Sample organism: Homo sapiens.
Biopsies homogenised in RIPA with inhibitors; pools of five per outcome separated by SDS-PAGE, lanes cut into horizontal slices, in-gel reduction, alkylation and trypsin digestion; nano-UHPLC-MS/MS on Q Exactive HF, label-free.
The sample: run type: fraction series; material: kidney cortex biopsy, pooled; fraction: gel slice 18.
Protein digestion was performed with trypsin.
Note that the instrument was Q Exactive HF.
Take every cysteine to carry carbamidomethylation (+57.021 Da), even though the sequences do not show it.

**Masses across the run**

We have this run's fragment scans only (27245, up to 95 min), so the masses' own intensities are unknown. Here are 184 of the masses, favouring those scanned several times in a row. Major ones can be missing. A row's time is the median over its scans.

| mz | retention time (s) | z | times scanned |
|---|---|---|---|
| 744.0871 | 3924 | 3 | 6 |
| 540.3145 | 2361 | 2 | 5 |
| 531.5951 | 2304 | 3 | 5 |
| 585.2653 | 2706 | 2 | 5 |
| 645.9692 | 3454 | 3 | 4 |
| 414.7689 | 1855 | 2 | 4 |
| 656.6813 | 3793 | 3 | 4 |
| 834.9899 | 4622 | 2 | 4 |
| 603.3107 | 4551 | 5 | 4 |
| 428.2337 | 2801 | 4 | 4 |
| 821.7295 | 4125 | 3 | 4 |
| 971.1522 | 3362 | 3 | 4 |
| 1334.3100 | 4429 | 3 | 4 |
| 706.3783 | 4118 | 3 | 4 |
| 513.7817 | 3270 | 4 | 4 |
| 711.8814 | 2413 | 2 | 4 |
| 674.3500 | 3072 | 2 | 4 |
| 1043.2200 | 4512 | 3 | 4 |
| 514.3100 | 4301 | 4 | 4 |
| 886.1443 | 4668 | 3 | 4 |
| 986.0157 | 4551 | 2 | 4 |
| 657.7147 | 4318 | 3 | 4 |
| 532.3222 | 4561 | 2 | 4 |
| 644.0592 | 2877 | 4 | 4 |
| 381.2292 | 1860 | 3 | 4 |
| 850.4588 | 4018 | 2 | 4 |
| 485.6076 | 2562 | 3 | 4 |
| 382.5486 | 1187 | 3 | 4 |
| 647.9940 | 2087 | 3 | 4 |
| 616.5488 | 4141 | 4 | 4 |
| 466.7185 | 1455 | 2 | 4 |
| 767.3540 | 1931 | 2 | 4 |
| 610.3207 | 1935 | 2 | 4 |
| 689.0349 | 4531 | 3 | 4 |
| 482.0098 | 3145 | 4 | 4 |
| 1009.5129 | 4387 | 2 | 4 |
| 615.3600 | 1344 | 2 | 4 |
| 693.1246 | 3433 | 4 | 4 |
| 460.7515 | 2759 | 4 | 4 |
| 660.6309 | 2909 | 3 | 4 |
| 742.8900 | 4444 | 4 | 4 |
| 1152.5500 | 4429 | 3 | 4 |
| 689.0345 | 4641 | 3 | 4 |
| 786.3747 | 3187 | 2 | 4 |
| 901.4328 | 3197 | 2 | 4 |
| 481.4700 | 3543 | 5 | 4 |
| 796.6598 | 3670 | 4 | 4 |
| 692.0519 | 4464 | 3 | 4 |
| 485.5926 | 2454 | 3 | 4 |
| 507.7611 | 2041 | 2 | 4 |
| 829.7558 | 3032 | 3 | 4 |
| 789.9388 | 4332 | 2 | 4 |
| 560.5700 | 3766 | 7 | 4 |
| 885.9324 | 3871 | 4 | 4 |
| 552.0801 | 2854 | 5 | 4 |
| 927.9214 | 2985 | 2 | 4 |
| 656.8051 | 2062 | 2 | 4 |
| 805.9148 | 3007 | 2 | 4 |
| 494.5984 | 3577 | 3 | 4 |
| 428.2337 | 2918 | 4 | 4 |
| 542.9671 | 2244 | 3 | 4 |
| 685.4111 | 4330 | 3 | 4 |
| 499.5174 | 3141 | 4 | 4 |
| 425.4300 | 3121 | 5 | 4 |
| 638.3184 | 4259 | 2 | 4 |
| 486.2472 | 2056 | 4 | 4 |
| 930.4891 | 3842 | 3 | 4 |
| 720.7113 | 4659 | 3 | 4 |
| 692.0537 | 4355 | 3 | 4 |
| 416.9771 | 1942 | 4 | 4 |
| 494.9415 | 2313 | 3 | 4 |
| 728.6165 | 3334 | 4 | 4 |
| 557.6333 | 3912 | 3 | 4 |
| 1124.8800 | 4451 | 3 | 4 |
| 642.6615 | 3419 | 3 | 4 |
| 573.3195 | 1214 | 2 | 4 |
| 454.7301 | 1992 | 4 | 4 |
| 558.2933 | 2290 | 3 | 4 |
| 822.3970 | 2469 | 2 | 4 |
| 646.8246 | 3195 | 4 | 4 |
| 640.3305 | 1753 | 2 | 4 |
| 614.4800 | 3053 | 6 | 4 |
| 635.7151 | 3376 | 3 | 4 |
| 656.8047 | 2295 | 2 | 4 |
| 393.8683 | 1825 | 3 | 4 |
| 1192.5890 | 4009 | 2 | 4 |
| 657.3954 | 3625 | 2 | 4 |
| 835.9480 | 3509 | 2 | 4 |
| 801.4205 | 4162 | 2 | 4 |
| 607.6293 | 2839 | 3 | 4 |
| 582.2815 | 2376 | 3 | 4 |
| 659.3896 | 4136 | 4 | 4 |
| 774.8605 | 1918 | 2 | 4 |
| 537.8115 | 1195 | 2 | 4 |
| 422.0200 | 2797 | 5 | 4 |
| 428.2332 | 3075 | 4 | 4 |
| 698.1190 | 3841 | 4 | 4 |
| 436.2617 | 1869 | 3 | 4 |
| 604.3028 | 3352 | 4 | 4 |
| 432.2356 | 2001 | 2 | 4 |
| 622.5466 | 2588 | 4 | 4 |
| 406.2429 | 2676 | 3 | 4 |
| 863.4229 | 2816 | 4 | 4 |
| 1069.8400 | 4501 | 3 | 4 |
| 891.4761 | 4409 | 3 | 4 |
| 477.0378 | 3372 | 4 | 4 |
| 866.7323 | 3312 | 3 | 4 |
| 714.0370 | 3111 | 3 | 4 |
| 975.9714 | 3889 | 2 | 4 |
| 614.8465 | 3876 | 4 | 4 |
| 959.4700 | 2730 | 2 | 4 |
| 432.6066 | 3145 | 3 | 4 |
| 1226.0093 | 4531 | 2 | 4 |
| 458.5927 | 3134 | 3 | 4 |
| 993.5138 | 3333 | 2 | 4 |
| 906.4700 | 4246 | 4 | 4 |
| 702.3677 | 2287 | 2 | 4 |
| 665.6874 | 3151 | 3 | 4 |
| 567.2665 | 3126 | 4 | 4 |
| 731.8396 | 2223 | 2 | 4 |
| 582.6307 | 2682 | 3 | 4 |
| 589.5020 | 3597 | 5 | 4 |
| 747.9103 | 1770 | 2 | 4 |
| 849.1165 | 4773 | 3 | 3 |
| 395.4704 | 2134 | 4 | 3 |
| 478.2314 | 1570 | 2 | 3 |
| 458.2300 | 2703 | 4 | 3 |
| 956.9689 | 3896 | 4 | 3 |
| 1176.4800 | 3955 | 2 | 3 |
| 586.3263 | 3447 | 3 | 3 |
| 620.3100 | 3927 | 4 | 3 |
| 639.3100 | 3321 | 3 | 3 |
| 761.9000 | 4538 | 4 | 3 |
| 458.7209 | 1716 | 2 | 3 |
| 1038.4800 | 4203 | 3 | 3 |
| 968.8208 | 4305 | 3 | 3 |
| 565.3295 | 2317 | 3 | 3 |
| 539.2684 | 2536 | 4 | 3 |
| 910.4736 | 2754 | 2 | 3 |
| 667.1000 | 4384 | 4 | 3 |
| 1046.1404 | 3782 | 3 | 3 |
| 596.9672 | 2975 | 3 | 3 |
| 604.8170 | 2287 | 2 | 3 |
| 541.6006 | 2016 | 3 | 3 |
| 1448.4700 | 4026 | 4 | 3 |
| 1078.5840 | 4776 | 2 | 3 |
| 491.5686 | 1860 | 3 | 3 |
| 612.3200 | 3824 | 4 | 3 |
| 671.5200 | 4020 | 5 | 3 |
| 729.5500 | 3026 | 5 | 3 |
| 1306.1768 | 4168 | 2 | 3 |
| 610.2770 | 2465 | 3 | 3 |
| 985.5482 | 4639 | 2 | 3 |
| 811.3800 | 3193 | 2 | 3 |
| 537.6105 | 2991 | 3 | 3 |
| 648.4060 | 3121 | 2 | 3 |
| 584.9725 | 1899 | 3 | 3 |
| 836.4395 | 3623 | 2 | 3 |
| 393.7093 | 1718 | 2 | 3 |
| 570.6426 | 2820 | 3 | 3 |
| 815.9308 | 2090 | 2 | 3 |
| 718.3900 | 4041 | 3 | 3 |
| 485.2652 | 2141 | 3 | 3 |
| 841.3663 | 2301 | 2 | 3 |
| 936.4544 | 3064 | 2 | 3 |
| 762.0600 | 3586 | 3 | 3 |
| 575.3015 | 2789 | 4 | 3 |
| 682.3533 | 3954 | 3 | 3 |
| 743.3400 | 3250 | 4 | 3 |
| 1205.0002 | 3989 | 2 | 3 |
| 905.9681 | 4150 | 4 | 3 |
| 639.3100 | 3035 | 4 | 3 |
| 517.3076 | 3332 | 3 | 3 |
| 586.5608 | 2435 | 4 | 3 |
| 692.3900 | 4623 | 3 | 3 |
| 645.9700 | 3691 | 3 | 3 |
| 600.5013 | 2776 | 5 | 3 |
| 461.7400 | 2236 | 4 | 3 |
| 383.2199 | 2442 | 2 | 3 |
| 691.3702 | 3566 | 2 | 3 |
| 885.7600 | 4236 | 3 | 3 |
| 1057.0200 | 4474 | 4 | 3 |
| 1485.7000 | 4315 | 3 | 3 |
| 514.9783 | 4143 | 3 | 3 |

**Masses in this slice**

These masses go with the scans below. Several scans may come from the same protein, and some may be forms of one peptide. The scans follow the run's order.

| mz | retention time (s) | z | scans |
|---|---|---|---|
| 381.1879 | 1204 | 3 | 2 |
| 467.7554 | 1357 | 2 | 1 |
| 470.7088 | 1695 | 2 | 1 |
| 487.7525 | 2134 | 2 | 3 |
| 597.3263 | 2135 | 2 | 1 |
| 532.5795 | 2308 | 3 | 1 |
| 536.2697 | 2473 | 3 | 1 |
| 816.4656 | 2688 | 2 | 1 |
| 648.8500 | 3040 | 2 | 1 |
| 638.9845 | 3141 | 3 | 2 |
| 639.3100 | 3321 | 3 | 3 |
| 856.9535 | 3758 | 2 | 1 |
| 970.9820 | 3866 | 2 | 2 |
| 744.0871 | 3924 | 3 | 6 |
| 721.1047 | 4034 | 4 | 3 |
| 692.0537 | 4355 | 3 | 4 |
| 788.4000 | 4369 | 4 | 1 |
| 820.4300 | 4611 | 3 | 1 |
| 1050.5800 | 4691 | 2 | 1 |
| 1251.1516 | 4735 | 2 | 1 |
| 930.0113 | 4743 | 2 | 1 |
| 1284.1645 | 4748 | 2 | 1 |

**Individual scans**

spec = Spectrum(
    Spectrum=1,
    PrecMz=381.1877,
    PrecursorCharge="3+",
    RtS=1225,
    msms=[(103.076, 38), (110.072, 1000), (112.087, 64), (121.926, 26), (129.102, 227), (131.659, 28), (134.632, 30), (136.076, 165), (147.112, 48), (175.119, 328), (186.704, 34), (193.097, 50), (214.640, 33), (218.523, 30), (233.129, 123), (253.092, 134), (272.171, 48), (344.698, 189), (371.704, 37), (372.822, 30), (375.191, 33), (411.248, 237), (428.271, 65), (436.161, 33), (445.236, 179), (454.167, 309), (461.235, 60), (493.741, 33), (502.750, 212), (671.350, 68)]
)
Interpreted peaks:
mz,ion
175.119,y1 +R
428.271,y3 +PR
214.640,y3(2+)
344.698,y5(2+) +PY
445.236,y7(2+) +SN
502.750,y8(2+) +D
253.092,b2 +HD
454.167,b4 +SN
411.248,y3-NH3
493.741,y8-H2O(2+)
436.161,b4-H2O
110.072,imm(H)
112.087,imm(R-NH3)
136.076,imm(Y)
Plausible peptides:
* HDSNPYPRR (prob. 0.98)
Source protein: Collagen alpha-1(XVIII) chain (COL18A1, P39060)

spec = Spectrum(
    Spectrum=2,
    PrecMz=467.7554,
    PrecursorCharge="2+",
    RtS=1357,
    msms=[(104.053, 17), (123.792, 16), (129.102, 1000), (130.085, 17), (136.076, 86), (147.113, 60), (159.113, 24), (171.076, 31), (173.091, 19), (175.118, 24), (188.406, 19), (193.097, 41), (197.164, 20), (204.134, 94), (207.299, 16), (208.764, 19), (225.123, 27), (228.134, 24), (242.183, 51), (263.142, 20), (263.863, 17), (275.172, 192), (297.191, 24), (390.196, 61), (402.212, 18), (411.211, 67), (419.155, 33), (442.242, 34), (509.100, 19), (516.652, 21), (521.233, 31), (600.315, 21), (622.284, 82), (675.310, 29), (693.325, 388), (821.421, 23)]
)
Interpreted peaks:
mz,ion
147.113,y1 +K
204.134,y2 +G
275.172,y3 +A
390.196,y4 +D
521.233,y5 +M
622.284,y6 +T
693.325,y7 +A
821.421,y8 +K
411.211,y8(2+)
242.183,b2 +LK
129.102,y1-H2O
130.085,y1-NH3
675.310,y7-H2O
402.212,y8-H2O(2+)
173.091,internal AT
104.053,imm(M)
Plausible peptides:
* LKATMDAGK (prob. 0.99)
Source protein: Adenylate kinase 2, mitochondrial (AK2, P54819)

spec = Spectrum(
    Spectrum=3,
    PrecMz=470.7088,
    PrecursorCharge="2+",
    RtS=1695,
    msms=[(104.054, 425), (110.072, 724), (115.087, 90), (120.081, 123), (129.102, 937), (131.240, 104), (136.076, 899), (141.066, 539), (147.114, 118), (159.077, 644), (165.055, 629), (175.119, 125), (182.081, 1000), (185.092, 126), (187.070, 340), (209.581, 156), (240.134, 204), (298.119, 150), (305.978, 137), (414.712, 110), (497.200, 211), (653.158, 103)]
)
Interpreted peaks: nothing assigned
Plausible peptides: not identified

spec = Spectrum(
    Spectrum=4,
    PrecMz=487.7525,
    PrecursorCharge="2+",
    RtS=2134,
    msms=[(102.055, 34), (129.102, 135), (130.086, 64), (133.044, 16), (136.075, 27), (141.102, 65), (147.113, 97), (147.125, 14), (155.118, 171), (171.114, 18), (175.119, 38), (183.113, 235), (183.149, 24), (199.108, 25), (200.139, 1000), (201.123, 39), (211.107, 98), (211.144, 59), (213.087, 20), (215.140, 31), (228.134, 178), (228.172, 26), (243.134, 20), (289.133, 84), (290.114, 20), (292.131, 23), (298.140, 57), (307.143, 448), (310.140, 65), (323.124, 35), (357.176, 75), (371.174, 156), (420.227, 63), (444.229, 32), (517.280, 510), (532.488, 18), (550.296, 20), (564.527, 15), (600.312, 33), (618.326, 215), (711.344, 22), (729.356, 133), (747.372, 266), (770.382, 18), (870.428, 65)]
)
Interpreted peaks:
mz,ion
147.113,y1 +K
307.143,y2 +C
420.227,y3 +L
517.280,y4 +P
618.326,y5 +T
747.372,y6 +E
228.134,b2 +NL
357.176,b3 +E
129.102,y1-H2O
130.086,y1-NH3
289.133,y2-H2O
290.114,y2-NH3
600.312,y5-H2O
729.356,y6-H2O
211.107,b2-NH3
200.139,a2
171.114,internal TP-CO
183.149,internal PL-CO
199.108,internal TP
211.144,internal PL
215.140,internal LE-CO
243.134,internal LE
371.174,internal PLC
102.055,imm(E)
133.044,imm(C(cam))
Plausible peptides:
* NLETPLCK (prob. 0.99)
Source protein: Adenylate kinase 2, mitochondrial (AK2, P54819)

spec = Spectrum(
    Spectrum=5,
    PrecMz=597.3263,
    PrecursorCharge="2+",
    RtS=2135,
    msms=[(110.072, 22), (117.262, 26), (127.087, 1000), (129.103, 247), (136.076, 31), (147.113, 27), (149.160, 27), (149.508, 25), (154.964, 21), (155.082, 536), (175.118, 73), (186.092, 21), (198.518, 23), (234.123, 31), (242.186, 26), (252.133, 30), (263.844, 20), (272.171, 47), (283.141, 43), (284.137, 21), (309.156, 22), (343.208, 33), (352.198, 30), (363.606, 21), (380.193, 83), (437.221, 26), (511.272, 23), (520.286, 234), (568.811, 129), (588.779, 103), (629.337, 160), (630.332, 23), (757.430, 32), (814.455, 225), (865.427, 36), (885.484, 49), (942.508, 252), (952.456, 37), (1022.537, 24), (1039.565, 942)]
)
Interpreted peaks:
mz,ion
175.118,y1 +R
272.171,y2 +P
343.208,y3 +A
629.337,y6 +GTQ
757.430,y7 +K
814.455,y8 +G
885.484,y9 +A
942.508,y10 +G
1039.565,y11 +P
520.286,y11(2+)
568.811,y12(2+) +P
155.082,b2 +GP
252.133,b3 +P
309.156,b4 +G
380.193,b5 +A
437.221,b6 +G
1022.537,y11-NH3
511.272,y11-H2O(2+)
234.123,b3-H2O
127.087,a2
352.198,a5
283.141,internal PGAG
Plausible peptides:
* GPPGAGKGTQAPR (prob. 0.99)
Source protein: Adenylate kinase 2, mitochondrial (AK2, P54819)

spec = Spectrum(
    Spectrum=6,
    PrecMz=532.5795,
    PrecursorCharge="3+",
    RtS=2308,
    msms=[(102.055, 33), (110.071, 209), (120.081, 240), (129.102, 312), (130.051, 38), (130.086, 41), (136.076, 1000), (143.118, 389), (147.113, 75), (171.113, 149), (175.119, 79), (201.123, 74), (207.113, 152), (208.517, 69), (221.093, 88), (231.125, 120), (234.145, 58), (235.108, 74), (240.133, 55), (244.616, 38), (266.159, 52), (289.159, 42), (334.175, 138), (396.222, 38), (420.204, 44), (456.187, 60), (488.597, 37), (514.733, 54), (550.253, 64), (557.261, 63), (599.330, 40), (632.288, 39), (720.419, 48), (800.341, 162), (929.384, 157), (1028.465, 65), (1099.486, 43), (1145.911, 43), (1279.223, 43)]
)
Interpreted peaks:
mz,ion
175.119,y1 +R
289.159,y2 +N
420.204,y3 +M
557.261,y4 +H
800.341,y6 +NE
929.384,y7 +E
1028.465,y8 +V
514.733,y8(2+)
1099.486,y9 +A
550.253,y9(2+)
221.093,b2 +YG
334.175,b3 +I
456.187,y7-H2O(2+)
143.118,internal GI-CO
171.113,internal GI
207.113,internal YA-CO
235.108,internal YA
102.055,imm(E)
110.071,imm(H)
136.076,imm(Y)
Plausible peptides:
* YGIYAVENEHMNR (prob. 0.99)
Source protein: Vesicle transport through interaction with t-SNAREs homolog 1B (VTI1B, Q9UEU0)

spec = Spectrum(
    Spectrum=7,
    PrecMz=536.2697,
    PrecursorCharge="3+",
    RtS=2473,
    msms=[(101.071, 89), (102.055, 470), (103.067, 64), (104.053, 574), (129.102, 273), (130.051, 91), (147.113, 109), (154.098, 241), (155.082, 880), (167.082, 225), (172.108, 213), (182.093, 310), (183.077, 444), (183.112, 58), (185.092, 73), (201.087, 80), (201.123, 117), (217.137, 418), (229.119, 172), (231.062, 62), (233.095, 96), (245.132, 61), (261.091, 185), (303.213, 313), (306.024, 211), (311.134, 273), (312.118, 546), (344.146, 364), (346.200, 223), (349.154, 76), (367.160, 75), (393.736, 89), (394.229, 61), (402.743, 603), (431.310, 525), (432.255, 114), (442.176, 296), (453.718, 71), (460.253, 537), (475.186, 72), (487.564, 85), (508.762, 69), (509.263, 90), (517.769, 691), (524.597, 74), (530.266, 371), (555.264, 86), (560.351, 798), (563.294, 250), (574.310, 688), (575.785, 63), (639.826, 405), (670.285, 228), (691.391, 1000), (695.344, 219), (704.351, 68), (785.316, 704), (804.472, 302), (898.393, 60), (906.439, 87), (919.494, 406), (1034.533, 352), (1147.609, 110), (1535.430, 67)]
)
Interpreted peaks:
mz,ion
147.113,y1 +K
303.213,y2 +R
431.310,y3 +K
560.351,y4 +E
691.391,y5 +M
346.200,y5(2+)
804.472,y6 +L
402.743,y6(2+)
919.494,y7 +D
460.253,y7(2+)
1034.533,y8 +D
517.769,y8(2+)
1147.609,y9 +L
574.310,y9(2+)
639.826,y10(2+) +M
704.351,y11(2+) +E
129.102,y1-H2O
393.736,y6-H2O(2+)
394.229,y6-NH3(2+)
508.762,y8-H2O(2+)
509.263,y8-NH3(2+)
695.344,y11-H2O(2+)
182.093,b2-H2O
183.077,b2-NH3
311.134,b3-H2O
312.118,b3-NH3
442.176,b4-H2O
555.264,b5-H2O
670.285,b6-H2O
785.316,b7-H2O
898.393,b8-H2O
101.071,a1
172.108,a2
530.266,precursor-H2O(3+)
201.087,internal AE
201.123,internal LD-CO
217.137,internal ML-CO
229.119,internal LD
231.062,internal DD
233.095,internal EM-CO
245.132,internal ML
261.091,internal EM
344.146,internal LDD
475.186,internal MLDD
102.055,imm(E)
104.053,imm(M)
Plausible peptides:
* QAEMLDDLMEKRK (prob. 0.99)
Source protein: Adenylate kinase 2, mitochondrial (AK2, P54819)

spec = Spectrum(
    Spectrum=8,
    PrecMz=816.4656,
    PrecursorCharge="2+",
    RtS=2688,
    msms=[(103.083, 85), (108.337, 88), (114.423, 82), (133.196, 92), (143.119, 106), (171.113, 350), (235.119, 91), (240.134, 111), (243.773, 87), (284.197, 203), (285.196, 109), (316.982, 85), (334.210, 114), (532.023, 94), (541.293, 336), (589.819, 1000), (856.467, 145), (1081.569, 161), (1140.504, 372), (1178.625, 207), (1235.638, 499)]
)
Interpreted peaks:
mz,ion
856.467,y8
1081.569,y11 +PGA
541.293,y11(2+)
1178.625,y12 +P
589.819,y12(2+)
1235.638,y13 +G
171.113,b2 +AV
284.197,b3 +L
143.119,a2
Plausible peptides:
* AVLLGPPGAGK(ac)GTQAPR (prob. 0.35)
Source protein: Adenylate kinase 2, mitochondrial (AK2, P54819), if the peptide is right

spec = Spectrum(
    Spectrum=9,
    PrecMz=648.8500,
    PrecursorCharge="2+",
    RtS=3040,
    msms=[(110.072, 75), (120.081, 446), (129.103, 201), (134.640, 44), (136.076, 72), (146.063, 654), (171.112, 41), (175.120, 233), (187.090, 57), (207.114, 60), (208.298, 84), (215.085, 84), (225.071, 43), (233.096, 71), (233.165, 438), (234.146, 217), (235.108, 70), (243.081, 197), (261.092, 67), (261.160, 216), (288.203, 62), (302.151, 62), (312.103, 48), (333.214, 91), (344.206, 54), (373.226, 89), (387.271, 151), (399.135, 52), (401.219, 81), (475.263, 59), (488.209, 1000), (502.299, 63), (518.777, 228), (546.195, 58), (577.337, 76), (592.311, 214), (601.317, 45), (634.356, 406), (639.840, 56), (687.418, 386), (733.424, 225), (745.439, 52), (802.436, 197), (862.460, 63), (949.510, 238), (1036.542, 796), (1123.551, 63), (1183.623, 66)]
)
Interpreted peaks:
mz,ion
175.120,y1 +R
288.203,y2 +L
387.271,y3 +V
502.299,y4 +D
687.418,y6 +GK
344.206,y6(2+)
802.436,y7 +D
949.510,y8 +F
475.263,y8(2+)
1036.542,y9 +S
518.777,y9(2+)
1183.623,y10 +F
592.311,y10(2+)
261.160,b2 +IF
233.165,a2
639.840,precursor-H2O(2+)
207.114,internal FS-CO
235.108,internal FS
120.081,imm(F)
Plausible peptides:
* IFSFDGKDVLR (prob. 0.99)
Source protein: Collagen alpha-1(XVIII) chain (COL18A1, P39060)

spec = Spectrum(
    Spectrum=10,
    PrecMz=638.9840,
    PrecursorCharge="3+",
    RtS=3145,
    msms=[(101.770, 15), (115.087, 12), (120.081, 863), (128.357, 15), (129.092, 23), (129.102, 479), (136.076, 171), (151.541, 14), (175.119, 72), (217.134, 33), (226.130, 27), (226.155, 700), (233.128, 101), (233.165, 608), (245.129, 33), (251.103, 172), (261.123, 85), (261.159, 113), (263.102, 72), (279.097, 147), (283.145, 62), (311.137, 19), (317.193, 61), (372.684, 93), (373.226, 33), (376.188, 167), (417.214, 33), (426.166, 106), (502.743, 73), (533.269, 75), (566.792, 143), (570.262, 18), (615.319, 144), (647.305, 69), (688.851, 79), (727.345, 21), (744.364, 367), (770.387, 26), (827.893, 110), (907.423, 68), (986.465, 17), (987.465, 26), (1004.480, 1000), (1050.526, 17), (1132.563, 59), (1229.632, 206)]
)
Interpreted peaks:
mz,ion
175.119,y1 +R
317.193,y3 +AA
533.269,y5 +SE
647.305,y6 +N
744.364,y7 +P
372.684,y7(2+)
907.423,y8 +Y
1004.480,y9 +P
502.743,y9(2+)
1132.563,y10 +K
566.792,y10(2+)
1229.632,y11 +P
615.319,y11(2+)
688.851,y12(2+) +F
770.387,y13(2+) +Y
827.893,y14(2+) +D
261.159,b2 +LF
376.188,b3 +D
727.345,y7-NH3
986.465,y9-H2O
987.465,y9-NH3
233.165,a2
217.134,internal FP-CO
226.155,internal PK
233.128,internal PY-CO
245.129,internal FP
251.103,internal DY-CO
261.123,internal PY
263.102,internal FD
279.097,internal DY
283.145,internal YF-CO
311.137,internal YF
373.226,internal FPK
426.166,internal FDY
120.081,imm(F)
136.076,imm(Y)
Plausible peptides:
* LFDYFPKPYPNSEAAR (prob. 0.99)
Source protein: Cytochrome c1, heme protein, mitochondrial (CYC1, P08574)

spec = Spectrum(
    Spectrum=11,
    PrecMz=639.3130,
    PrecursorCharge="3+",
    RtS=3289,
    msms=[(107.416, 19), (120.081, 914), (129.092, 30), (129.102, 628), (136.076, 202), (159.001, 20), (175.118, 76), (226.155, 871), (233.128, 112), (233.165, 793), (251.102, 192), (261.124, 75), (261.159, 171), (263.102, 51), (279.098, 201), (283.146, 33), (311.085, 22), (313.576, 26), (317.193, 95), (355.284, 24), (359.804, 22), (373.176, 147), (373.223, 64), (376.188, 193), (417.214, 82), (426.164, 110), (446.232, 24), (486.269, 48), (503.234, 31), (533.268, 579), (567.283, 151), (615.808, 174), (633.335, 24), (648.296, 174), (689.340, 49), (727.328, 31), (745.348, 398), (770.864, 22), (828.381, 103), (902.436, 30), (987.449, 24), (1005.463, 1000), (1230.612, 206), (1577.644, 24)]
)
Compared with scan 10, this peptide measures about 0.99 Da heavier. Shared peaks include scan 10's b2, b3, y1, y3 and y5. Shifted by that mass, divided by the ion's charge: that scan's y6 to 648.296, y7 to 745.348, y7(2+) to 373.176, y9 to 1005.463, y9(2+) to 503.234.
Interpreted peaks:
mz,ion
175.118,y1 +R
317.193,y3 +AA
446.232,y4 +E
533.268,y5 +S
648.296,y6 +N(deam)
745.348,y7 +P
373.176,y7(2+)
1005.463,y9 +PY
503.234,y9(2+)
567.283,y10(2+) +K
1230.612,y11 +P
615.808,y11(2+)
689.340,y12(2+) +F
770.864,y13(2+) +Y
828.381,y14(2+) +D
261.159,b2 +LF
376.188,b3 +D
727.328,y7-H2O
987.449,y9-H2O
233.165,a2
226.155,internal PK
233.128,internal PY-CO
251.102,internal DY-CO
261.124,internal PY
263.102,internal FD
279.098,internal DY
373.223,internal FPK
426.164,internal FDY
486.269,internal PKPY
120.081,imm(F)
136.076,imm(Y)
Plausible peptides:
* LFDYFPKPYPN(deam)SEAAR (prob. 0.99)
Source protein: Cytochrome c1, heme protein, mitochondrial (CYC1, P08574)

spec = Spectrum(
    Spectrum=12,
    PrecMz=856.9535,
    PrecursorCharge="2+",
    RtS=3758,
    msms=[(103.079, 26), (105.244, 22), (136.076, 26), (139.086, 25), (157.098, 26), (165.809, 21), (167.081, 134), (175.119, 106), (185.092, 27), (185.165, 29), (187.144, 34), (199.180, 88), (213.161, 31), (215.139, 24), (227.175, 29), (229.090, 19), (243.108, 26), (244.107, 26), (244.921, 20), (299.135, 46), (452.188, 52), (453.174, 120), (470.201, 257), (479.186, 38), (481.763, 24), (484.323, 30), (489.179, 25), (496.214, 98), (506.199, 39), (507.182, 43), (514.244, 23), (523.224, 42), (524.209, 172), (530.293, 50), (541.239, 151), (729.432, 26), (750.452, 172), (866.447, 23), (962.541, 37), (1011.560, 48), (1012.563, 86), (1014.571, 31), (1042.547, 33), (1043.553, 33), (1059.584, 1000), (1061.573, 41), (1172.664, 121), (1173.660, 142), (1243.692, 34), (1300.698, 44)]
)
Interpreted peaks:
mz,ion
175.119,y1 +R
750.452,y6
962.541,y8 +PD
481.763,y8(2+)
1059.584,y9 +P
530.293,y9(2+)
1172.664,y10 +L
1243.692,y11 +A
185.092,b2 +(ac)-AA
299.135,b3 +N
470.201,b5 +NG
541.239,b6 +A
1042.547,y9-NH3
167.081,b2-H2O
452.188,b5-H2O
453.174,b5-NH3
523.224,b6-H2O
524.209,b6-NH3
157.098,a2
185.165,internal IV-CO
213.161,internal IV
243.108,internal NGA
136.076,imm(Y)
1043.553,y9-NH3 M+1
1173.660,y10 M+1
Plausible peptides:
* (ac)-AANNGALPPDLSYIVR (prob. 0.75)
Source protein: Cytochrome c1, heme protein, mitochondrial (CYC1, P08574), if the peptide is right

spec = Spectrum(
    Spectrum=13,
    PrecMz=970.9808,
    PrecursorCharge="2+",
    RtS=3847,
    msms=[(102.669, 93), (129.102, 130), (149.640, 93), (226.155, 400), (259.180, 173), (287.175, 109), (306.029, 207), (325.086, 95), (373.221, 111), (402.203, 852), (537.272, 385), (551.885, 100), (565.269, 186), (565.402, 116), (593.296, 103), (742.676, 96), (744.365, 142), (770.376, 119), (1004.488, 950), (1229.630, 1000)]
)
Interpreted peaks:
mz,ion
744.365,y7
1004.488,y9 +PY
1229.630,y11 +PK
770.376,y13(2+) +YF
287.175,b2 +(+26)-LF
402.203,b3 +D
565.269,b4 +Y
259.180,a2
537.272,a4
226.155,internal PK
373.221,internal FPK
Plausible peptides:
* (+26)-LFDYFPKPYPNSEAAR (prob. 0.35)
Source protein: Cytochrome c1, heme protein, mitochondrial (CYC1, P08574), if the peptide is right

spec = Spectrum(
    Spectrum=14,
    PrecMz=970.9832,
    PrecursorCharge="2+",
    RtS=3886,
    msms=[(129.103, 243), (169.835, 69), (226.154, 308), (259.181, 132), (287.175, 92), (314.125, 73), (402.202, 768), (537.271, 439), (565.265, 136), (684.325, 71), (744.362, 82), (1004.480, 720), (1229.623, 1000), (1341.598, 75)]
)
Interpreted peaks:
mz,ion
744.362,y7
1004.480,y9 +PY
1229.623,y11 +PK
287.175,b2 +(+26)-LF
402.202,b3 +D
565.265,b4 +Y
259.181,a2
537.271,a4
226.154,internal PK
Plausible peptides:
* (+26)-LFDYFPKPYPNSEAAR (prob. 0.40)
Source protein: Cytochrome c1, heme protein, mitochondrial (CYC1, P08574), if the peptide is right

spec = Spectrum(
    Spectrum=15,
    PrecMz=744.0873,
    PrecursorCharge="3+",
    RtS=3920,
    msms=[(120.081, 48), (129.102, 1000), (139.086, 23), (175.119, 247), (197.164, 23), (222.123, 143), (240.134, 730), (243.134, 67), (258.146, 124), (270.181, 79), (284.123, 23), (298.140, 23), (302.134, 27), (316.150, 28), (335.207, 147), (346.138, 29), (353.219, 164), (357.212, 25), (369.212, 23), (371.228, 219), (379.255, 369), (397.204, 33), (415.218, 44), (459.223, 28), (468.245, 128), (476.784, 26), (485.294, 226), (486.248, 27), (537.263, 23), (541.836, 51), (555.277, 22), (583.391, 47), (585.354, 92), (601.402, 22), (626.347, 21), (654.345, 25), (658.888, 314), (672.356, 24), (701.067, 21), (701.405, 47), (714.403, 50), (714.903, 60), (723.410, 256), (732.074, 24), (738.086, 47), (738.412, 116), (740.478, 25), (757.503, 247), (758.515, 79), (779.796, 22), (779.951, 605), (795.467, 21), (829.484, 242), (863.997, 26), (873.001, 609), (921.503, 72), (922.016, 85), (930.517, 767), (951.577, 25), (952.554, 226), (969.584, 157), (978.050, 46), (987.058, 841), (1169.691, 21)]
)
Interpreted peaks:
mz,ion
175.119,y1 +R
757.503,y6
379.255,y6(2+)
969.584,y8 +PD
485.294,y8(2+)
541.836,y9(2+) +I
1169.691,y10 +S
585.354,y10(2+)
658.888,y11(2+) +F
723.410,y12(2+) +E
779.951,y13(2+) +I
829.484,y14(2+) +V
873.001,y15(2+) +S
930.517,y16(2+) +D
987.058,y17(2+) +L
701.067,y18(3+) +K
258.146,b2 +EK
371.228,b3 +L
672.356,b6 +DSV
740.478,y6-NH3
951.577,y8-H2O
952.554,y8-NH3
476.784,y8-NH3(2+)
714.403,y12-H2O(2+)
714.903,y12-NH3(2+)
863.997,y15-H2O(2+)
921.503,y16-H2O(2+)
978.050,y17-H2O(2+)
240.134,b2-H2O
353.219,b3-H2O
468.245,b4-H2O
555.277,b5-H2O
654.345,b6-H2O
738.086,precursor-H2O(3+)
738.412,precursor-NH3(3+)
243.134,internal IE
284.123,internal DSV-H2O
298.140,internal LDS-H2O
302.134,internal DSV
316.150,internal LDS
357.212,internal KLD
415.218,internal LDSV
120.081,imm(F)
701.405,y18(3+) M+1
Plausible peptides:
* EKLDSVIEFSIPDSLLIRR (prob. 0.99)
Source protein: Adenylate kinase 2, mitochondrial (AK2, P54819)

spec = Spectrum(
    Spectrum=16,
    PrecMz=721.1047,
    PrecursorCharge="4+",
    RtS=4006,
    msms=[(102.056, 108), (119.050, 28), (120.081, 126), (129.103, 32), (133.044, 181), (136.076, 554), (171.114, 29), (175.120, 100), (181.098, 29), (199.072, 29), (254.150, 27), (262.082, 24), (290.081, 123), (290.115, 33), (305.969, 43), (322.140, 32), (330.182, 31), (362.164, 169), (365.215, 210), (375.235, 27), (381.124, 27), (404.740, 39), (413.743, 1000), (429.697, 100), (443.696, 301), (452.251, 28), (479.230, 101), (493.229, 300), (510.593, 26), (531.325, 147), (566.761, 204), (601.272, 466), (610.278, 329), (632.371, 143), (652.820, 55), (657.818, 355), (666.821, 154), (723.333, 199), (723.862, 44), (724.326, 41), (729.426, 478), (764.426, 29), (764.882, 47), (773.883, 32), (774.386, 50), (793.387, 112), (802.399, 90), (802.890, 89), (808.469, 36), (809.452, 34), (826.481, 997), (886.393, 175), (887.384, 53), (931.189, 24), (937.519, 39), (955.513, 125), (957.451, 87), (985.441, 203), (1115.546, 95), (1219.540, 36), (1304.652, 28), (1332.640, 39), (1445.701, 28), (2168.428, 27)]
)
Interpreted peaks:
mz,ion
175.120,y1 +R
375.235,y3 +SL
531.325,y5 +GV
632.371,y6 +T
729.426,y7 +P
365.215,y7(2+)
826.481,y8 +P
413.743,y8(2+)
955.513,y9 +E
1115.546,y10 +C
362.164,b7(2+)
886.393,b8 +Y
443.696,b8(2+)
985.441,b9 +V
493.229,b9(2+)
566.761,b10(2+) +F
1219.540,b11 +S
610.278,b11(2+)
1332.640,b12 +L
666.821,b12(2+)
1445.701,b13 +L
773.883,b14(2+) +T
802.399,b15(2+) +G
808.469,y8-H2O
809.452,y8-NH3
404.740,y8-H2O(2+)
937.519,y9-H2O
601.272,b11-H2O(2+)
657.818,b12-H2O(2+)
764.882,b14-H2O(2+)
793.387,b15-H2O(2+)
957.451,a9
290.081,internal CE
322.140,internal TGY
381.124,internal GYC
452.251,internal PPTGV
102.056,imm(E)
120.081,imm(F)
133.044,imm(C(cam))
136.076,imm(Y)
774.386,b14(2+) M+1
Plausible peptides:
* ARHGGEDYVFSLLTGYCEPPTGVSLR (prob. 0.99)
Source protein: Cytochrome c1, heme protein, mitochondrial (CYC1, P08574)

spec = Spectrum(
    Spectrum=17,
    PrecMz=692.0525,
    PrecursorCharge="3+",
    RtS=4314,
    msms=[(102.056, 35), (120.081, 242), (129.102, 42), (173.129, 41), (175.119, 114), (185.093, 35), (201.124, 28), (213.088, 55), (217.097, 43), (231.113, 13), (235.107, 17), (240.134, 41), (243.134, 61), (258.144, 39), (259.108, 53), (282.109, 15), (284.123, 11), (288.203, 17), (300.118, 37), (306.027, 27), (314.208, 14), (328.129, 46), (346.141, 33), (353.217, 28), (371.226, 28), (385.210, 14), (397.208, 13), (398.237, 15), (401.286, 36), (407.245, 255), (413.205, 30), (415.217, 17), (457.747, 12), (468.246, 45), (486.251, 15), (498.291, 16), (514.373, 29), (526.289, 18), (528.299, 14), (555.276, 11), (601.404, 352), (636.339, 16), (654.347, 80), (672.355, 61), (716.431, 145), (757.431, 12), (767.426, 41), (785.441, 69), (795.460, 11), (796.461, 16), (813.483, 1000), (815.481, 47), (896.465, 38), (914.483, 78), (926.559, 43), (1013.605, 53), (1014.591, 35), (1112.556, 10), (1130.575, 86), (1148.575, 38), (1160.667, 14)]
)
Compared with scan 15, the neutral mass is about 156.10 Da lighter. Shared peaks include that scan's b2, b3, b6 and y1. Shifted by that mass, divided by the ion's charge: scan 15's y6 to 601.404 (y5 here), y8 to 813.483 (y7 here), y8(2+) to 407.245 (y7(2+) here), y10 to 1013.605 (y9 here).
Interpreted peaks:
mz,ion
175.119,y1 +R
288.203,y2 +I
401.286,y3 +L
514.373,y4 +L
601.404,y5 +S
716.431,y6 +D
813.483,y7 +P
407.245,y7(2+)
926.559,y8 +I
1013.605,y9 +S
1160.667,y10 +F
258.144,b2 +EK
371.226,b3 +L
486.251,b4 +D
672.355,b6 +SV
785.441,b7 +I
914.483,b8 +E
457.747,b8(2+)
1148.575,b10 +FS
796.461,y7-NH3
398.237,y7-H2O(2+)
498.291,y9-H2O(2+)
240.134,b2-H2O
353.217,b3-H2O
468.246,b4-H2O
555.276,b5-H2O
654.347,b6-H2O
767.426,b7-H2O
896.465,b8-H2O
1130.575,b10-H2O
102.056,a1
173.129,internal SI-CO
185.093,internal PD-CO
201.124,internal SI
213.088,internal PD
217.097,internal FS-H2O
235.107,internal FS
243.134,internal IE
282.109,internal PDS-H2O
300.118,internal PDS
314.208,internal SLL
413.205,internal SIPD
415.217,internal LDSV
526.289,internal PDSLL
120.081,imm(F)
Plausible peptides:
* EKLDSVIEFSIPDSLLIR (prob. 0.99)
Source protein: Adenylate kinase 2, mitochondrial (AK2, P54819)

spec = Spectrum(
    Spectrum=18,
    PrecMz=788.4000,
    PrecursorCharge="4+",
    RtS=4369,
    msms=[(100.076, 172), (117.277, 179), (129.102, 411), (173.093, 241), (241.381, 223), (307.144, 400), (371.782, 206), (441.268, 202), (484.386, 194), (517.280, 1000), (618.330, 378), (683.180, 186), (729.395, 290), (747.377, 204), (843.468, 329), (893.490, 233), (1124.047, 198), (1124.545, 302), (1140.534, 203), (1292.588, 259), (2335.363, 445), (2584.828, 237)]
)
Interpreted peaks:
mz,ion
307.144,y2 +CK
517.280,y4 +PL
618.330,y5 +T
747.377,y6 +E
729.395,y12(2+)
843.468,y14(2+) +VE
173.093,b2 +AT
129.102,y1-H2O
Plausible peptides:
* ATMDAGKLVSDEM(ox)VVELIEKNLETPLCK as its M+1 isotope (prob. 0.40)
* ATM(ox)DAGKLVSDEMVVELIEKNLETPLCK as its M+1 isotope (prob. 0.40)
* ATM(ox)DAGKLVSDEMVVELIEKN(deam)LETPLCK (prob. 0.10)
Source protein: Adenylate kinase 2, mitochondrial (AK2, P54819)

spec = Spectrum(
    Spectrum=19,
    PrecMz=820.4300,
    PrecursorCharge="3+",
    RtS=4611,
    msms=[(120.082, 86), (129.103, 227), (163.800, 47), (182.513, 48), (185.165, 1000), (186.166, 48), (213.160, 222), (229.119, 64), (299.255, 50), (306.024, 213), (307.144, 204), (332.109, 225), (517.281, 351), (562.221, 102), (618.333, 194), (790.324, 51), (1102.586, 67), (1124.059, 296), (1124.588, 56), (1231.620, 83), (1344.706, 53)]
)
Compared with scan 4, this peptide measures about 1484.78 Da heavier. The peaks in common include that scan's y2, y4 and y5.
Interpreted peaks:
mz,ion
307.144,y2 +CK
517.281,y4 +PL
618.333,y5 +T
1102.586,y9
1231.620,y10 +E
1344.706,y11 +I
1124.059,y19(2+)
213.160,b2 +LV
129.103,y1-H2O
185.165,a2
229.119,internal VE
332.109,internal SDE
186.166,a2 M+1
Plausible peptides:
* LVSDEMVVELIEKNLETPLCK (prob. 0.90)
Source protein: Adenylate kinase 2, mitochondrial (AK2, P54819)

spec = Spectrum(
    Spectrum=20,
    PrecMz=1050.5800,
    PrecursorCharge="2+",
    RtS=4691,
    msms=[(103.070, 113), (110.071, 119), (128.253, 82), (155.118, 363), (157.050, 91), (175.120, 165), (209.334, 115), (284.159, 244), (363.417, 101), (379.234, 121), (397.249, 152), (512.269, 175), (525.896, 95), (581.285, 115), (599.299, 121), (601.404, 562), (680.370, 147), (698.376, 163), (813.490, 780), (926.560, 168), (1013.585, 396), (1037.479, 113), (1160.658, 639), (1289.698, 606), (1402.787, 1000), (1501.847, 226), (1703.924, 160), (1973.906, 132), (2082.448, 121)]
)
Against scan 17, this peptide measures about 26.01 Da heavier. Recurring here: that scan's y1, y5, y7, y8, y9 and y10. Shifted by that mass: that scan's b2 to 284.159, b4 to 512.269, b6 to 698.376.
Interpreted peaks:
mz,ion
175.120,y1 +R
601.404,y5
813.490,y7 +PD
926.560,y8 +I
1013.585,y9 +S
1160.658,y10 +F
1289.698,y11 +E
1402.787,y12 +I
1501.847,y13 +V
1703.924,y15 +DS
284.159,b2 +(+26)-EK
397.249,b3 +L
512.269,b4 +D
599.299,b5 +S
698.376,b6 +V
379.234,b3-H2O
581.285,b5-H2O
680.370,b6-H2O
Plausible peptides:
* (+26)-EKLDSVIEFSIPDSLLIR (prob. 0.75)
Source protein: Adenylate kinase 2, mitochondrial (AK2, P54819), if the peptide is right

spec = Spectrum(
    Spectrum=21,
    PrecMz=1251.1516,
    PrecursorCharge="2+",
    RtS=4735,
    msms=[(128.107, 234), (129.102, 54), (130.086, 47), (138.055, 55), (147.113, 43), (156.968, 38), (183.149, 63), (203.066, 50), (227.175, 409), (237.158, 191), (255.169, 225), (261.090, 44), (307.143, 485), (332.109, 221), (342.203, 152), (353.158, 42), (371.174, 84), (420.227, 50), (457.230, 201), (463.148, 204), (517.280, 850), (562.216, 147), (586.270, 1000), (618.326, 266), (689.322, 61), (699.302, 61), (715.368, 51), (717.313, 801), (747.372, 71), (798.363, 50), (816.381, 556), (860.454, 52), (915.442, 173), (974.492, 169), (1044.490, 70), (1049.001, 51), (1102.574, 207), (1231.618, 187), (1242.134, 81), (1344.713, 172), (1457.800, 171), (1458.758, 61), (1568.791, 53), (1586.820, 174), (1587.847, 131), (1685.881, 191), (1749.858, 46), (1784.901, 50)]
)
Relative to scan 19, this peptide measures about 42.02 Da heavier. Recurring here: scan 19's y2, y4, y5, y9, y10 and y11.
Interpreted peaks:
mz,ion
147.113,y1 +K
307.143,y2 +C
420.227,y3 +L
517.280,y4 +P
618.326,y5 +T
747.372,y6 +E
860.454,y7 +L
974.492,y8 +N
1102.574,y9 +K
1231.618,y10 +E
1344.713,y11 +I
1457.800,y12 +L
1586.820,y13 +E
1685.881,y14 +V
255.169,b2 +(ac)-LV
342.203,b3 +S
457.230,b4 +D
586.270,b5 +E
717.313,b6 +M
816.381,b7 +V
915.442,b8 +V
1044.490,b9 +E
129.102,y1-H2O
130.086,y1-NH3
237.158,b2-H2O
699.302,b6-H2O
798.363,b7-H2O
128.107,a1
227.175,a2
1242.134,precursor-H2O(2+)
203.066,internal SD
261.090,internal EM
332.109,internal SDE
371.174,internal PLC
463.148,internal SDEM
Plausible peptides:
* (ac)-LVSDEMVVELIEKNLETPLCK (prob. 0.90)
Source protein: Adenylate kinase 2, mitochondrial (AK2, P54819)

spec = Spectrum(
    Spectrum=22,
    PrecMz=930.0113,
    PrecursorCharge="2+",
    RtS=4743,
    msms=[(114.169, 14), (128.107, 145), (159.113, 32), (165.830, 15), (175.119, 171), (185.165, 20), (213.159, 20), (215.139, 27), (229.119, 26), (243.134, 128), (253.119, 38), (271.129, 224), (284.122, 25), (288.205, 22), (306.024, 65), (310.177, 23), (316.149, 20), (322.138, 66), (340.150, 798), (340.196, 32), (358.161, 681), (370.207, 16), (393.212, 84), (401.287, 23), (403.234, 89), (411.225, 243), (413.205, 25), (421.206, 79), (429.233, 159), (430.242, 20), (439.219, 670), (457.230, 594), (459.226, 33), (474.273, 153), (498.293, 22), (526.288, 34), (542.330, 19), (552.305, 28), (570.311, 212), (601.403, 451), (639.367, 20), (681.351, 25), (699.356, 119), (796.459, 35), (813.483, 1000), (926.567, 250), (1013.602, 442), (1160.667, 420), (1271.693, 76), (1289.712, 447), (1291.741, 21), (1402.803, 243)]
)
Against scan 17, this peptide measures about 215.13 Da lighter. Recurring here: scan 17's y1, y2, y3, y5, y7, y8, y9 and y10. Moved by the same mass: scan 17's b4 to 271.129 (b2 here), b6 to 457.230 (b4 here), b7 to 570.311 (b5 here), b8 to 699.356 (b6 here).
Interpreted peaks:
mz,ion
175.119,y1 +R
288.205,y2 +I
401.287,y3 +L
601.403,y5 +SL
813.483,y7 +PD
926.567,y8 +I
1013.602,y9 +S
1160.667,y10 +F
1289.712,y11 +E
1402.803,y12 +I
271.129,b2 +(ac)-LD
358.161,b3 +S
457.230,b4 +V
570.311,b5 +I
699.356,b6 +E
796.459,y7-NH3
498.293,y9-H2O(2+)
1271.693,y11-H2O
253.119,b2-H2O
340.150,b3-H2O
439.219,b4-H2O
552.305,b5-H2O
681.351,b6-H2O
128.107,a1
243.134,a2
429.233,a4
185.165,internal VI-CO
213.159,internal VI
316.149,internal DSL
413.205,internal SIPD
526.288,internal PDSLL
639.367,internal PDSLLI
Plausible peptides:
* (ac)-LDSVIEFSIPDSLLIR (prob. 0.90)
Source protein: Adenylate kinase 2, mitochondrial (AK2, P54819)

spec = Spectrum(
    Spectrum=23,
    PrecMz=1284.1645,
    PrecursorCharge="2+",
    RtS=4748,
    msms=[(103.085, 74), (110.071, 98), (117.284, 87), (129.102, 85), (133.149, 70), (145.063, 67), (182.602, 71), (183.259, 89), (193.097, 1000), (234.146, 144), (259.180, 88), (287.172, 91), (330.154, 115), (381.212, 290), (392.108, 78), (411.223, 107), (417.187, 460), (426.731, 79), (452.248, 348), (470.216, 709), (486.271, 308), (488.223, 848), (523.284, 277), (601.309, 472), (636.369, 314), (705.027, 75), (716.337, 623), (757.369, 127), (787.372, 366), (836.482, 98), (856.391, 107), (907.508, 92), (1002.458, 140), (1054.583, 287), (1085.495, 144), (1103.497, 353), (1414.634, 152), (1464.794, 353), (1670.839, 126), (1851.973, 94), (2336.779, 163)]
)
Interpreted peaks: nothing assigned
Plausible peptides: no peptide assigned

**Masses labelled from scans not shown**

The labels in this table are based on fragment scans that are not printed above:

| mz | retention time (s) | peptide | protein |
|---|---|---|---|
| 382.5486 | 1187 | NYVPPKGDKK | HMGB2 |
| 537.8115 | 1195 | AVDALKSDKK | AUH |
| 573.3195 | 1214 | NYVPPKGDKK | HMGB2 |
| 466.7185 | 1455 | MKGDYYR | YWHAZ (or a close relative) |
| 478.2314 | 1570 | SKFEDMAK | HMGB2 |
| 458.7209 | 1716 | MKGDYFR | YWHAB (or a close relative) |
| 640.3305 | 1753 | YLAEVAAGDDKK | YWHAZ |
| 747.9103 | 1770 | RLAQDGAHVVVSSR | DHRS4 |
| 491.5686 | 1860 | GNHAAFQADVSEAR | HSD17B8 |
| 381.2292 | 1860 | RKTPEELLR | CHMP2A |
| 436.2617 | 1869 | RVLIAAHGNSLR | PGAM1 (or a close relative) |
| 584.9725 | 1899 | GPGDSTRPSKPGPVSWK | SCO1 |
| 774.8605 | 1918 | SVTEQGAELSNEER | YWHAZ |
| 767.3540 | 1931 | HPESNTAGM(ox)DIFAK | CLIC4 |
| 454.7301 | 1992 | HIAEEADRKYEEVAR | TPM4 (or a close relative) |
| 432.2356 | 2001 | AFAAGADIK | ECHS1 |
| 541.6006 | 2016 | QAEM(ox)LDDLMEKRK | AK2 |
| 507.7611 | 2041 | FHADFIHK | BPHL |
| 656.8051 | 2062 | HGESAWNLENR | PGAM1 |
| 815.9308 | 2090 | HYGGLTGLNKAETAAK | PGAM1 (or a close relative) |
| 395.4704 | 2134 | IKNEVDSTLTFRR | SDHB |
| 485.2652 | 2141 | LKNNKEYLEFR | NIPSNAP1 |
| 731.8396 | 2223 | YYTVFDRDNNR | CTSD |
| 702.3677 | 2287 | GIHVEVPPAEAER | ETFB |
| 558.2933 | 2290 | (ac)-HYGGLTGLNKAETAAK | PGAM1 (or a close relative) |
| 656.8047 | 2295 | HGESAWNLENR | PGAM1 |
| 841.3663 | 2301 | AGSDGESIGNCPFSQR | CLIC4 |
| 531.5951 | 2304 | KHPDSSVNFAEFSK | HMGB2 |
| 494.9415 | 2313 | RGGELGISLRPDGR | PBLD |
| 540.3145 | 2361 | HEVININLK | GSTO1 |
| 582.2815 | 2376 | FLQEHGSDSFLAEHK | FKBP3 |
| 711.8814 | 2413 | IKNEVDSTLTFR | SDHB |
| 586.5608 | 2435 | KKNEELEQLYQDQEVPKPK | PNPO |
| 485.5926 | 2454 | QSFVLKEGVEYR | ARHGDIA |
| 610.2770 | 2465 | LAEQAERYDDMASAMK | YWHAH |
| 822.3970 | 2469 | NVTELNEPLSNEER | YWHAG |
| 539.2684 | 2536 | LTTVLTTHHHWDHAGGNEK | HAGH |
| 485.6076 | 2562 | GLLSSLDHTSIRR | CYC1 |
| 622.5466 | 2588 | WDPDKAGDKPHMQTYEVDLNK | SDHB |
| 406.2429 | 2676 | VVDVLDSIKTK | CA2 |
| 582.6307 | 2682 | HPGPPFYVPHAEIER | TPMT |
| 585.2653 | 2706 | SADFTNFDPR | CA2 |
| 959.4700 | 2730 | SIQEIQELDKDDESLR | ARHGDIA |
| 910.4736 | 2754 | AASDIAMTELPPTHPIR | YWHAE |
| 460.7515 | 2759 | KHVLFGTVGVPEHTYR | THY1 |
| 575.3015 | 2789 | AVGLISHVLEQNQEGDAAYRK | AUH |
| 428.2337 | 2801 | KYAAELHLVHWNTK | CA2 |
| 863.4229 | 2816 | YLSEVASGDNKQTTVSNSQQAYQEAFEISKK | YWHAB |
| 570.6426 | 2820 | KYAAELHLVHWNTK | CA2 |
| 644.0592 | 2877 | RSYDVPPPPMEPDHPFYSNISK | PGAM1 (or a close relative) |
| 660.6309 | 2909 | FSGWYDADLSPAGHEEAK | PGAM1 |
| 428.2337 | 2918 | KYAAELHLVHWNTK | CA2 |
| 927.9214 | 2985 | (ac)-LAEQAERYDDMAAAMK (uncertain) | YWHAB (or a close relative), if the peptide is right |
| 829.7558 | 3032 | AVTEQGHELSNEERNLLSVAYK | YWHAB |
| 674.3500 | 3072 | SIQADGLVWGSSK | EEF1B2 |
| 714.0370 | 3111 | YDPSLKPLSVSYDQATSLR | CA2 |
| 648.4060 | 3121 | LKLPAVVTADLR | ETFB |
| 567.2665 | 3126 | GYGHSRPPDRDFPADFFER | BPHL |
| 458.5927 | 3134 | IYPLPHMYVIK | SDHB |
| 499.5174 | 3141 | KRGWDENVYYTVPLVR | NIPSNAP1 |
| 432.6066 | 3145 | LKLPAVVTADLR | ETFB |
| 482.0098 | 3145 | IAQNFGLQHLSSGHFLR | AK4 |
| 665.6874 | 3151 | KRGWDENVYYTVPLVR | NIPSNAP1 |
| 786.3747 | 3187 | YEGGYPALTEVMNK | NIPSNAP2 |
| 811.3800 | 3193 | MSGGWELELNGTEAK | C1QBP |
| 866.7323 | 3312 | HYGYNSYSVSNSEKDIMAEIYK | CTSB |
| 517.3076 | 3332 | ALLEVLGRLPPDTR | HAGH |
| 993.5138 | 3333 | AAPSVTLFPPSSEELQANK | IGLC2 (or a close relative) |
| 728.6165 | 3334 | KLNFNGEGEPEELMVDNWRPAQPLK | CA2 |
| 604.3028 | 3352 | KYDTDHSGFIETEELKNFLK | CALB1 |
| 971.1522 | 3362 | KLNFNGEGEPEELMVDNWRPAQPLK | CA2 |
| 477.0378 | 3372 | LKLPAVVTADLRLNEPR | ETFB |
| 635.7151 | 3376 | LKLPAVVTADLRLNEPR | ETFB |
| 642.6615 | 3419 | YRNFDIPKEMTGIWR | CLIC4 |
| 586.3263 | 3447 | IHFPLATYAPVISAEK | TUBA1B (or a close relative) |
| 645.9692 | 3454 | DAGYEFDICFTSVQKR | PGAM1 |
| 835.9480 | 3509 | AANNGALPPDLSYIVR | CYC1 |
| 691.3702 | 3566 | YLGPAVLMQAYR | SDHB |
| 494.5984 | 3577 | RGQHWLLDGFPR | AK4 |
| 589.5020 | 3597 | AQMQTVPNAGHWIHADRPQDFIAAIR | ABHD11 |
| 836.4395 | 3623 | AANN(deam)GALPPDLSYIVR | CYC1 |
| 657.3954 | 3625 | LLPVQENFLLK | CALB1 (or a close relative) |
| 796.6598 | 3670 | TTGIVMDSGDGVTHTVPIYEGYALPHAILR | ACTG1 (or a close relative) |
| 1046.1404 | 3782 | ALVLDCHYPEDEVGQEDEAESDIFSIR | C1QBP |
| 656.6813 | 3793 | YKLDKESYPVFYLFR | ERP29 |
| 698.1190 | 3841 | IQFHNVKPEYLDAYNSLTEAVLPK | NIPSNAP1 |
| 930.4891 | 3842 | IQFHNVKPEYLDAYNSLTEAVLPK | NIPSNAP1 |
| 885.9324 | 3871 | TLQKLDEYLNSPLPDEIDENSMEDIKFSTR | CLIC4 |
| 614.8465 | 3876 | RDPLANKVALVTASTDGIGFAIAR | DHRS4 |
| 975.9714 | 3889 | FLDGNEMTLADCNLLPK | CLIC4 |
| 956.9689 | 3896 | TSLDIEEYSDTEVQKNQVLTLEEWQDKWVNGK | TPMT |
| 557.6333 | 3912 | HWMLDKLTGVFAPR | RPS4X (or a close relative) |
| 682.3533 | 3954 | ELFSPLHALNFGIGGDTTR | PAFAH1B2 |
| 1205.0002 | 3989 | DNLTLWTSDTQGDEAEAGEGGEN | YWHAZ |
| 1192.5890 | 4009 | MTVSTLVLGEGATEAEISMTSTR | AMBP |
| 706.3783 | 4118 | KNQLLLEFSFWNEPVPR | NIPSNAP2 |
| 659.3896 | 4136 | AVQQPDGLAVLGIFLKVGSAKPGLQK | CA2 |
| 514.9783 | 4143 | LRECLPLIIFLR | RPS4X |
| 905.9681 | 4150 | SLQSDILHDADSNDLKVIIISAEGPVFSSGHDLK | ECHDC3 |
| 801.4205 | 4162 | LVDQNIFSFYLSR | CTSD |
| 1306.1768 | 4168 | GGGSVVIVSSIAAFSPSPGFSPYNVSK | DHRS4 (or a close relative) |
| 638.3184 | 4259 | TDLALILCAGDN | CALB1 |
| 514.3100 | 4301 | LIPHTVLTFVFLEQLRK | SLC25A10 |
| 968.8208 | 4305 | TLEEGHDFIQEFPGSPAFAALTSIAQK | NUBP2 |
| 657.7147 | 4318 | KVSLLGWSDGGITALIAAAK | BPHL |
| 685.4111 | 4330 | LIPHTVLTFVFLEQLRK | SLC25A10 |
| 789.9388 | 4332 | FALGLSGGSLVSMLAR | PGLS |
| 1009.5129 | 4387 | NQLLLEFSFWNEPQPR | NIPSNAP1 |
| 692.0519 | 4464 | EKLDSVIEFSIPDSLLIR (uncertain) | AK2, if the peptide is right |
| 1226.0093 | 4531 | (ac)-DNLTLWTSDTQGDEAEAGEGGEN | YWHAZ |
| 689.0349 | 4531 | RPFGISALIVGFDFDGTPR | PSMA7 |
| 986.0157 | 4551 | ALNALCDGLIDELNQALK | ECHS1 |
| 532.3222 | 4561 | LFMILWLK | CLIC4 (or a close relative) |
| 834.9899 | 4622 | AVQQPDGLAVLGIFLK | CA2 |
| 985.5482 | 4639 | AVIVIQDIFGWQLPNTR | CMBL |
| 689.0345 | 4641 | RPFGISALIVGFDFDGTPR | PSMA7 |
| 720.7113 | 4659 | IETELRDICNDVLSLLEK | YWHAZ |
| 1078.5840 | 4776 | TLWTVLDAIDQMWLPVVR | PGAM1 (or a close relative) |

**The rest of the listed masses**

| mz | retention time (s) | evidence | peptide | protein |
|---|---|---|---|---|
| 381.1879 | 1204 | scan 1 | HDSNPYPRR | COL18A1 |
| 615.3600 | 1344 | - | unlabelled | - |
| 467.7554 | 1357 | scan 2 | LKATMDAGK | AK2 |
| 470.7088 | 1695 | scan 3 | unlabelled | - |
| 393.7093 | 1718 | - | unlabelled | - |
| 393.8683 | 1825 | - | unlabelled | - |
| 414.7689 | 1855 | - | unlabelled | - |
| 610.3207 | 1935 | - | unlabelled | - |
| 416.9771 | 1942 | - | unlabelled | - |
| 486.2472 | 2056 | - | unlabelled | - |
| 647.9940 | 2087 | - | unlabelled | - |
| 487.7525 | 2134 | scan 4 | NLETPLCK | AK2 |
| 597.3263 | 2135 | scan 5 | GPPGAGKGTQAPR | AK2 |
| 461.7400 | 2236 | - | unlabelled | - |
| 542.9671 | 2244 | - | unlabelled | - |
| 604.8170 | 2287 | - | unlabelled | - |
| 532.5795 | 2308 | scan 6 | YGIYAVENEHMNR | VTI1B |
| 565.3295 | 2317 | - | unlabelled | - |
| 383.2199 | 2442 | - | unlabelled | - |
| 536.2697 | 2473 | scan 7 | QAEMLDDLMEKRK | AK2 |
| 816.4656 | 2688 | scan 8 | AVLLGPPGAGK(ac)GTQAPR (only a guess) | AK2, if the peptide is right |
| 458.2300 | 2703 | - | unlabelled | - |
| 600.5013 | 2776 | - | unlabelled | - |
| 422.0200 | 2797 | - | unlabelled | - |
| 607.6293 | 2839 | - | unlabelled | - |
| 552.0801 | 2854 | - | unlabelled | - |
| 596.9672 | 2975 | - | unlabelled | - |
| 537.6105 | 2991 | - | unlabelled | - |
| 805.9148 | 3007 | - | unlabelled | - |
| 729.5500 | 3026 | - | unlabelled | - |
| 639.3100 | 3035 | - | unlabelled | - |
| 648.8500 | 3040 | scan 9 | IFSFDGKDVLR | COL18A1 |
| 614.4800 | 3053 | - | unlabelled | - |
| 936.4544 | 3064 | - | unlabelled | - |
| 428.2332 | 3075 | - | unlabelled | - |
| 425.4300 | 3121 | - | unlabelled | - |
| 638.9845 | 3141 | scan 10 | LFDYFPKPYPNSEAAR | CYC1 |
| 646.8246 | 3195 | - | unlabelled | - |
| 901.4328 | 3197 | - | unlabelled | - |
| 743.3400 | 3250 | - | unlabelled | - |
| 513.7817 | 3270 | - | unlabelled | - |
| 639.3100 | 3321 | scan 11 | LFDYFPKPYPN(deam)SEAAR | CYC1 |
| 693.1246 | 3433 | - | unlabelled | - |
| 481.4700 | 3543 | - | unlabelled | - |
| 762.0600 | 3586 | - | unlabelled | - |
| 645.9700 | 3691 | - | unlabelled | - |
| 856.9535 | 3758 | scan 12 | (ac)-AANNGALPPDLSYIVR (uncertain) | CYC1, if the peptide is right |
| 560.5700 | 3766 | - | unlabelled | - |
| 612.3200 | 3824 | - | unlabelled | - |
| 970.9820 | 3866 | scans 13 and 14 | (+26)-LFDYFPKPYPNSEAAR (only a guess) | CYC1, if the peptide is right |
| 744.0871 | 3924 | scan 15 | EKLDSVIEFSIPDSLLIRR | AK2 |
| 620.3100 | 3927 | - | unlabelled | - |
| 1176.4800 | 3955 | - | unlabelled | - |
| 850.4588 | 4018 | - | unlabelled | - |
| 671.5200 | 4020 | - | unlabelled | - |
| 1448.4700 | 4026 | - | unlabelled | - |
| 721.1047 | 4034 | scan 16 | ARHGGEDYVFSLLTGYCEPPTGVSLR | CYC1 |
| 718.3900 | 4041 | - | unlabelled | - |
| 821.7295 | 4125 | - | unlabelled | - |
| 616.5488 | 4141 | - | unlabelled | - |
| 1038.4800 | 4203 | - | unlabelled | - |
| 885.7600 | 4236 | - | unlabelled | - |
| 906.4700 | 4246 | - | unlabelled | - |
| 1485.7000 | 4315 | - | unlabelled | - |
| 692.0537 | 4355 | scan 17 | EKLDSVIEFSIPDSLLIR | AK2 |
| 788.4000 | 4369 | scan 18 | ATMDAGKLVSDEM(ox)VVELIEKNLETPLCK as its M+1 isotope (modification uncertain) | AK2 |
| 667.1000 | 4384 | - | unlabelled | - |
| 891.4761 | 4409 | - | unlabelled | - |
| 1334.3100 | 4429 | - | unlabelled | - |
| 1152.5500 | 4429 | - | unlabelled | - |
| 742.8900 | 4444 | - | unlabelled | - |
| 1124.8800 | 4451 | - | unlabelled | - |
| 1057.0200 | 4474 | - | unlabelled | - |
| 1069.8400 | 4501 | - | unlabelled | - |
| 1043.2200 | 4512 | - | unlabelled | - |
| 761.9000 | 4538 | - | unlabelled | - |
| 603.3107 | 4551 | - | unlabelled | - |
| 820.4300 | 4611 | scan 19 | LVSDEMVVELIEKNLETPLCK | AK2 |
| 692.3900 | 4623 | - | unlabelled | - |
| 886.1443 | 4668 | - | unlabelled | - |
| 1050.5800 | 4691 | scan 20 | (+26)-EKLDSVIEFSIPDSLLIR (uncertain) | AK2, if the peptide is right |
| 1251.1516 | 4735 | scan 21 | (ac)-LVSDEMVVELIEKNLETPLCK | AK2 |
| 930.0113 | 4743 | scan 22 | (ac)-LDSVIEFSIPDSLLIR | AK2 |
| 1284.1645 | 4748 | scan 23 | unlabelled | - |
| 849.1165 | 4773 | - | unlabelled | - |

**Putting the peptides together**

- Scans 1 and 9: 2 peptides of Collagen alpha-1(XVIII) chain (COL18A1, P39060). These scans cover residues 1513-1521 and 1671-1681 of its 1754 residues.
- Scans 2, 4, 5, 7, 15, 17, 18, 19, 21 and 22: 9 peptides of Adenylate kinase 2, mitochondrial (AK2, P54819). These scans cover residues 22-34, 64-93 and 107-138 of its 239 residues. Scans 8 and 20 may belong here too.
- Scans 10, 11 and 16: 2 peptides of Cytochrome c1, heme protein, mitochondrial (CYC1, P08574). These scans cover residues 171-186 and 203-228 of its 325 residues. Scans 12, 13 and 14 may belong here too.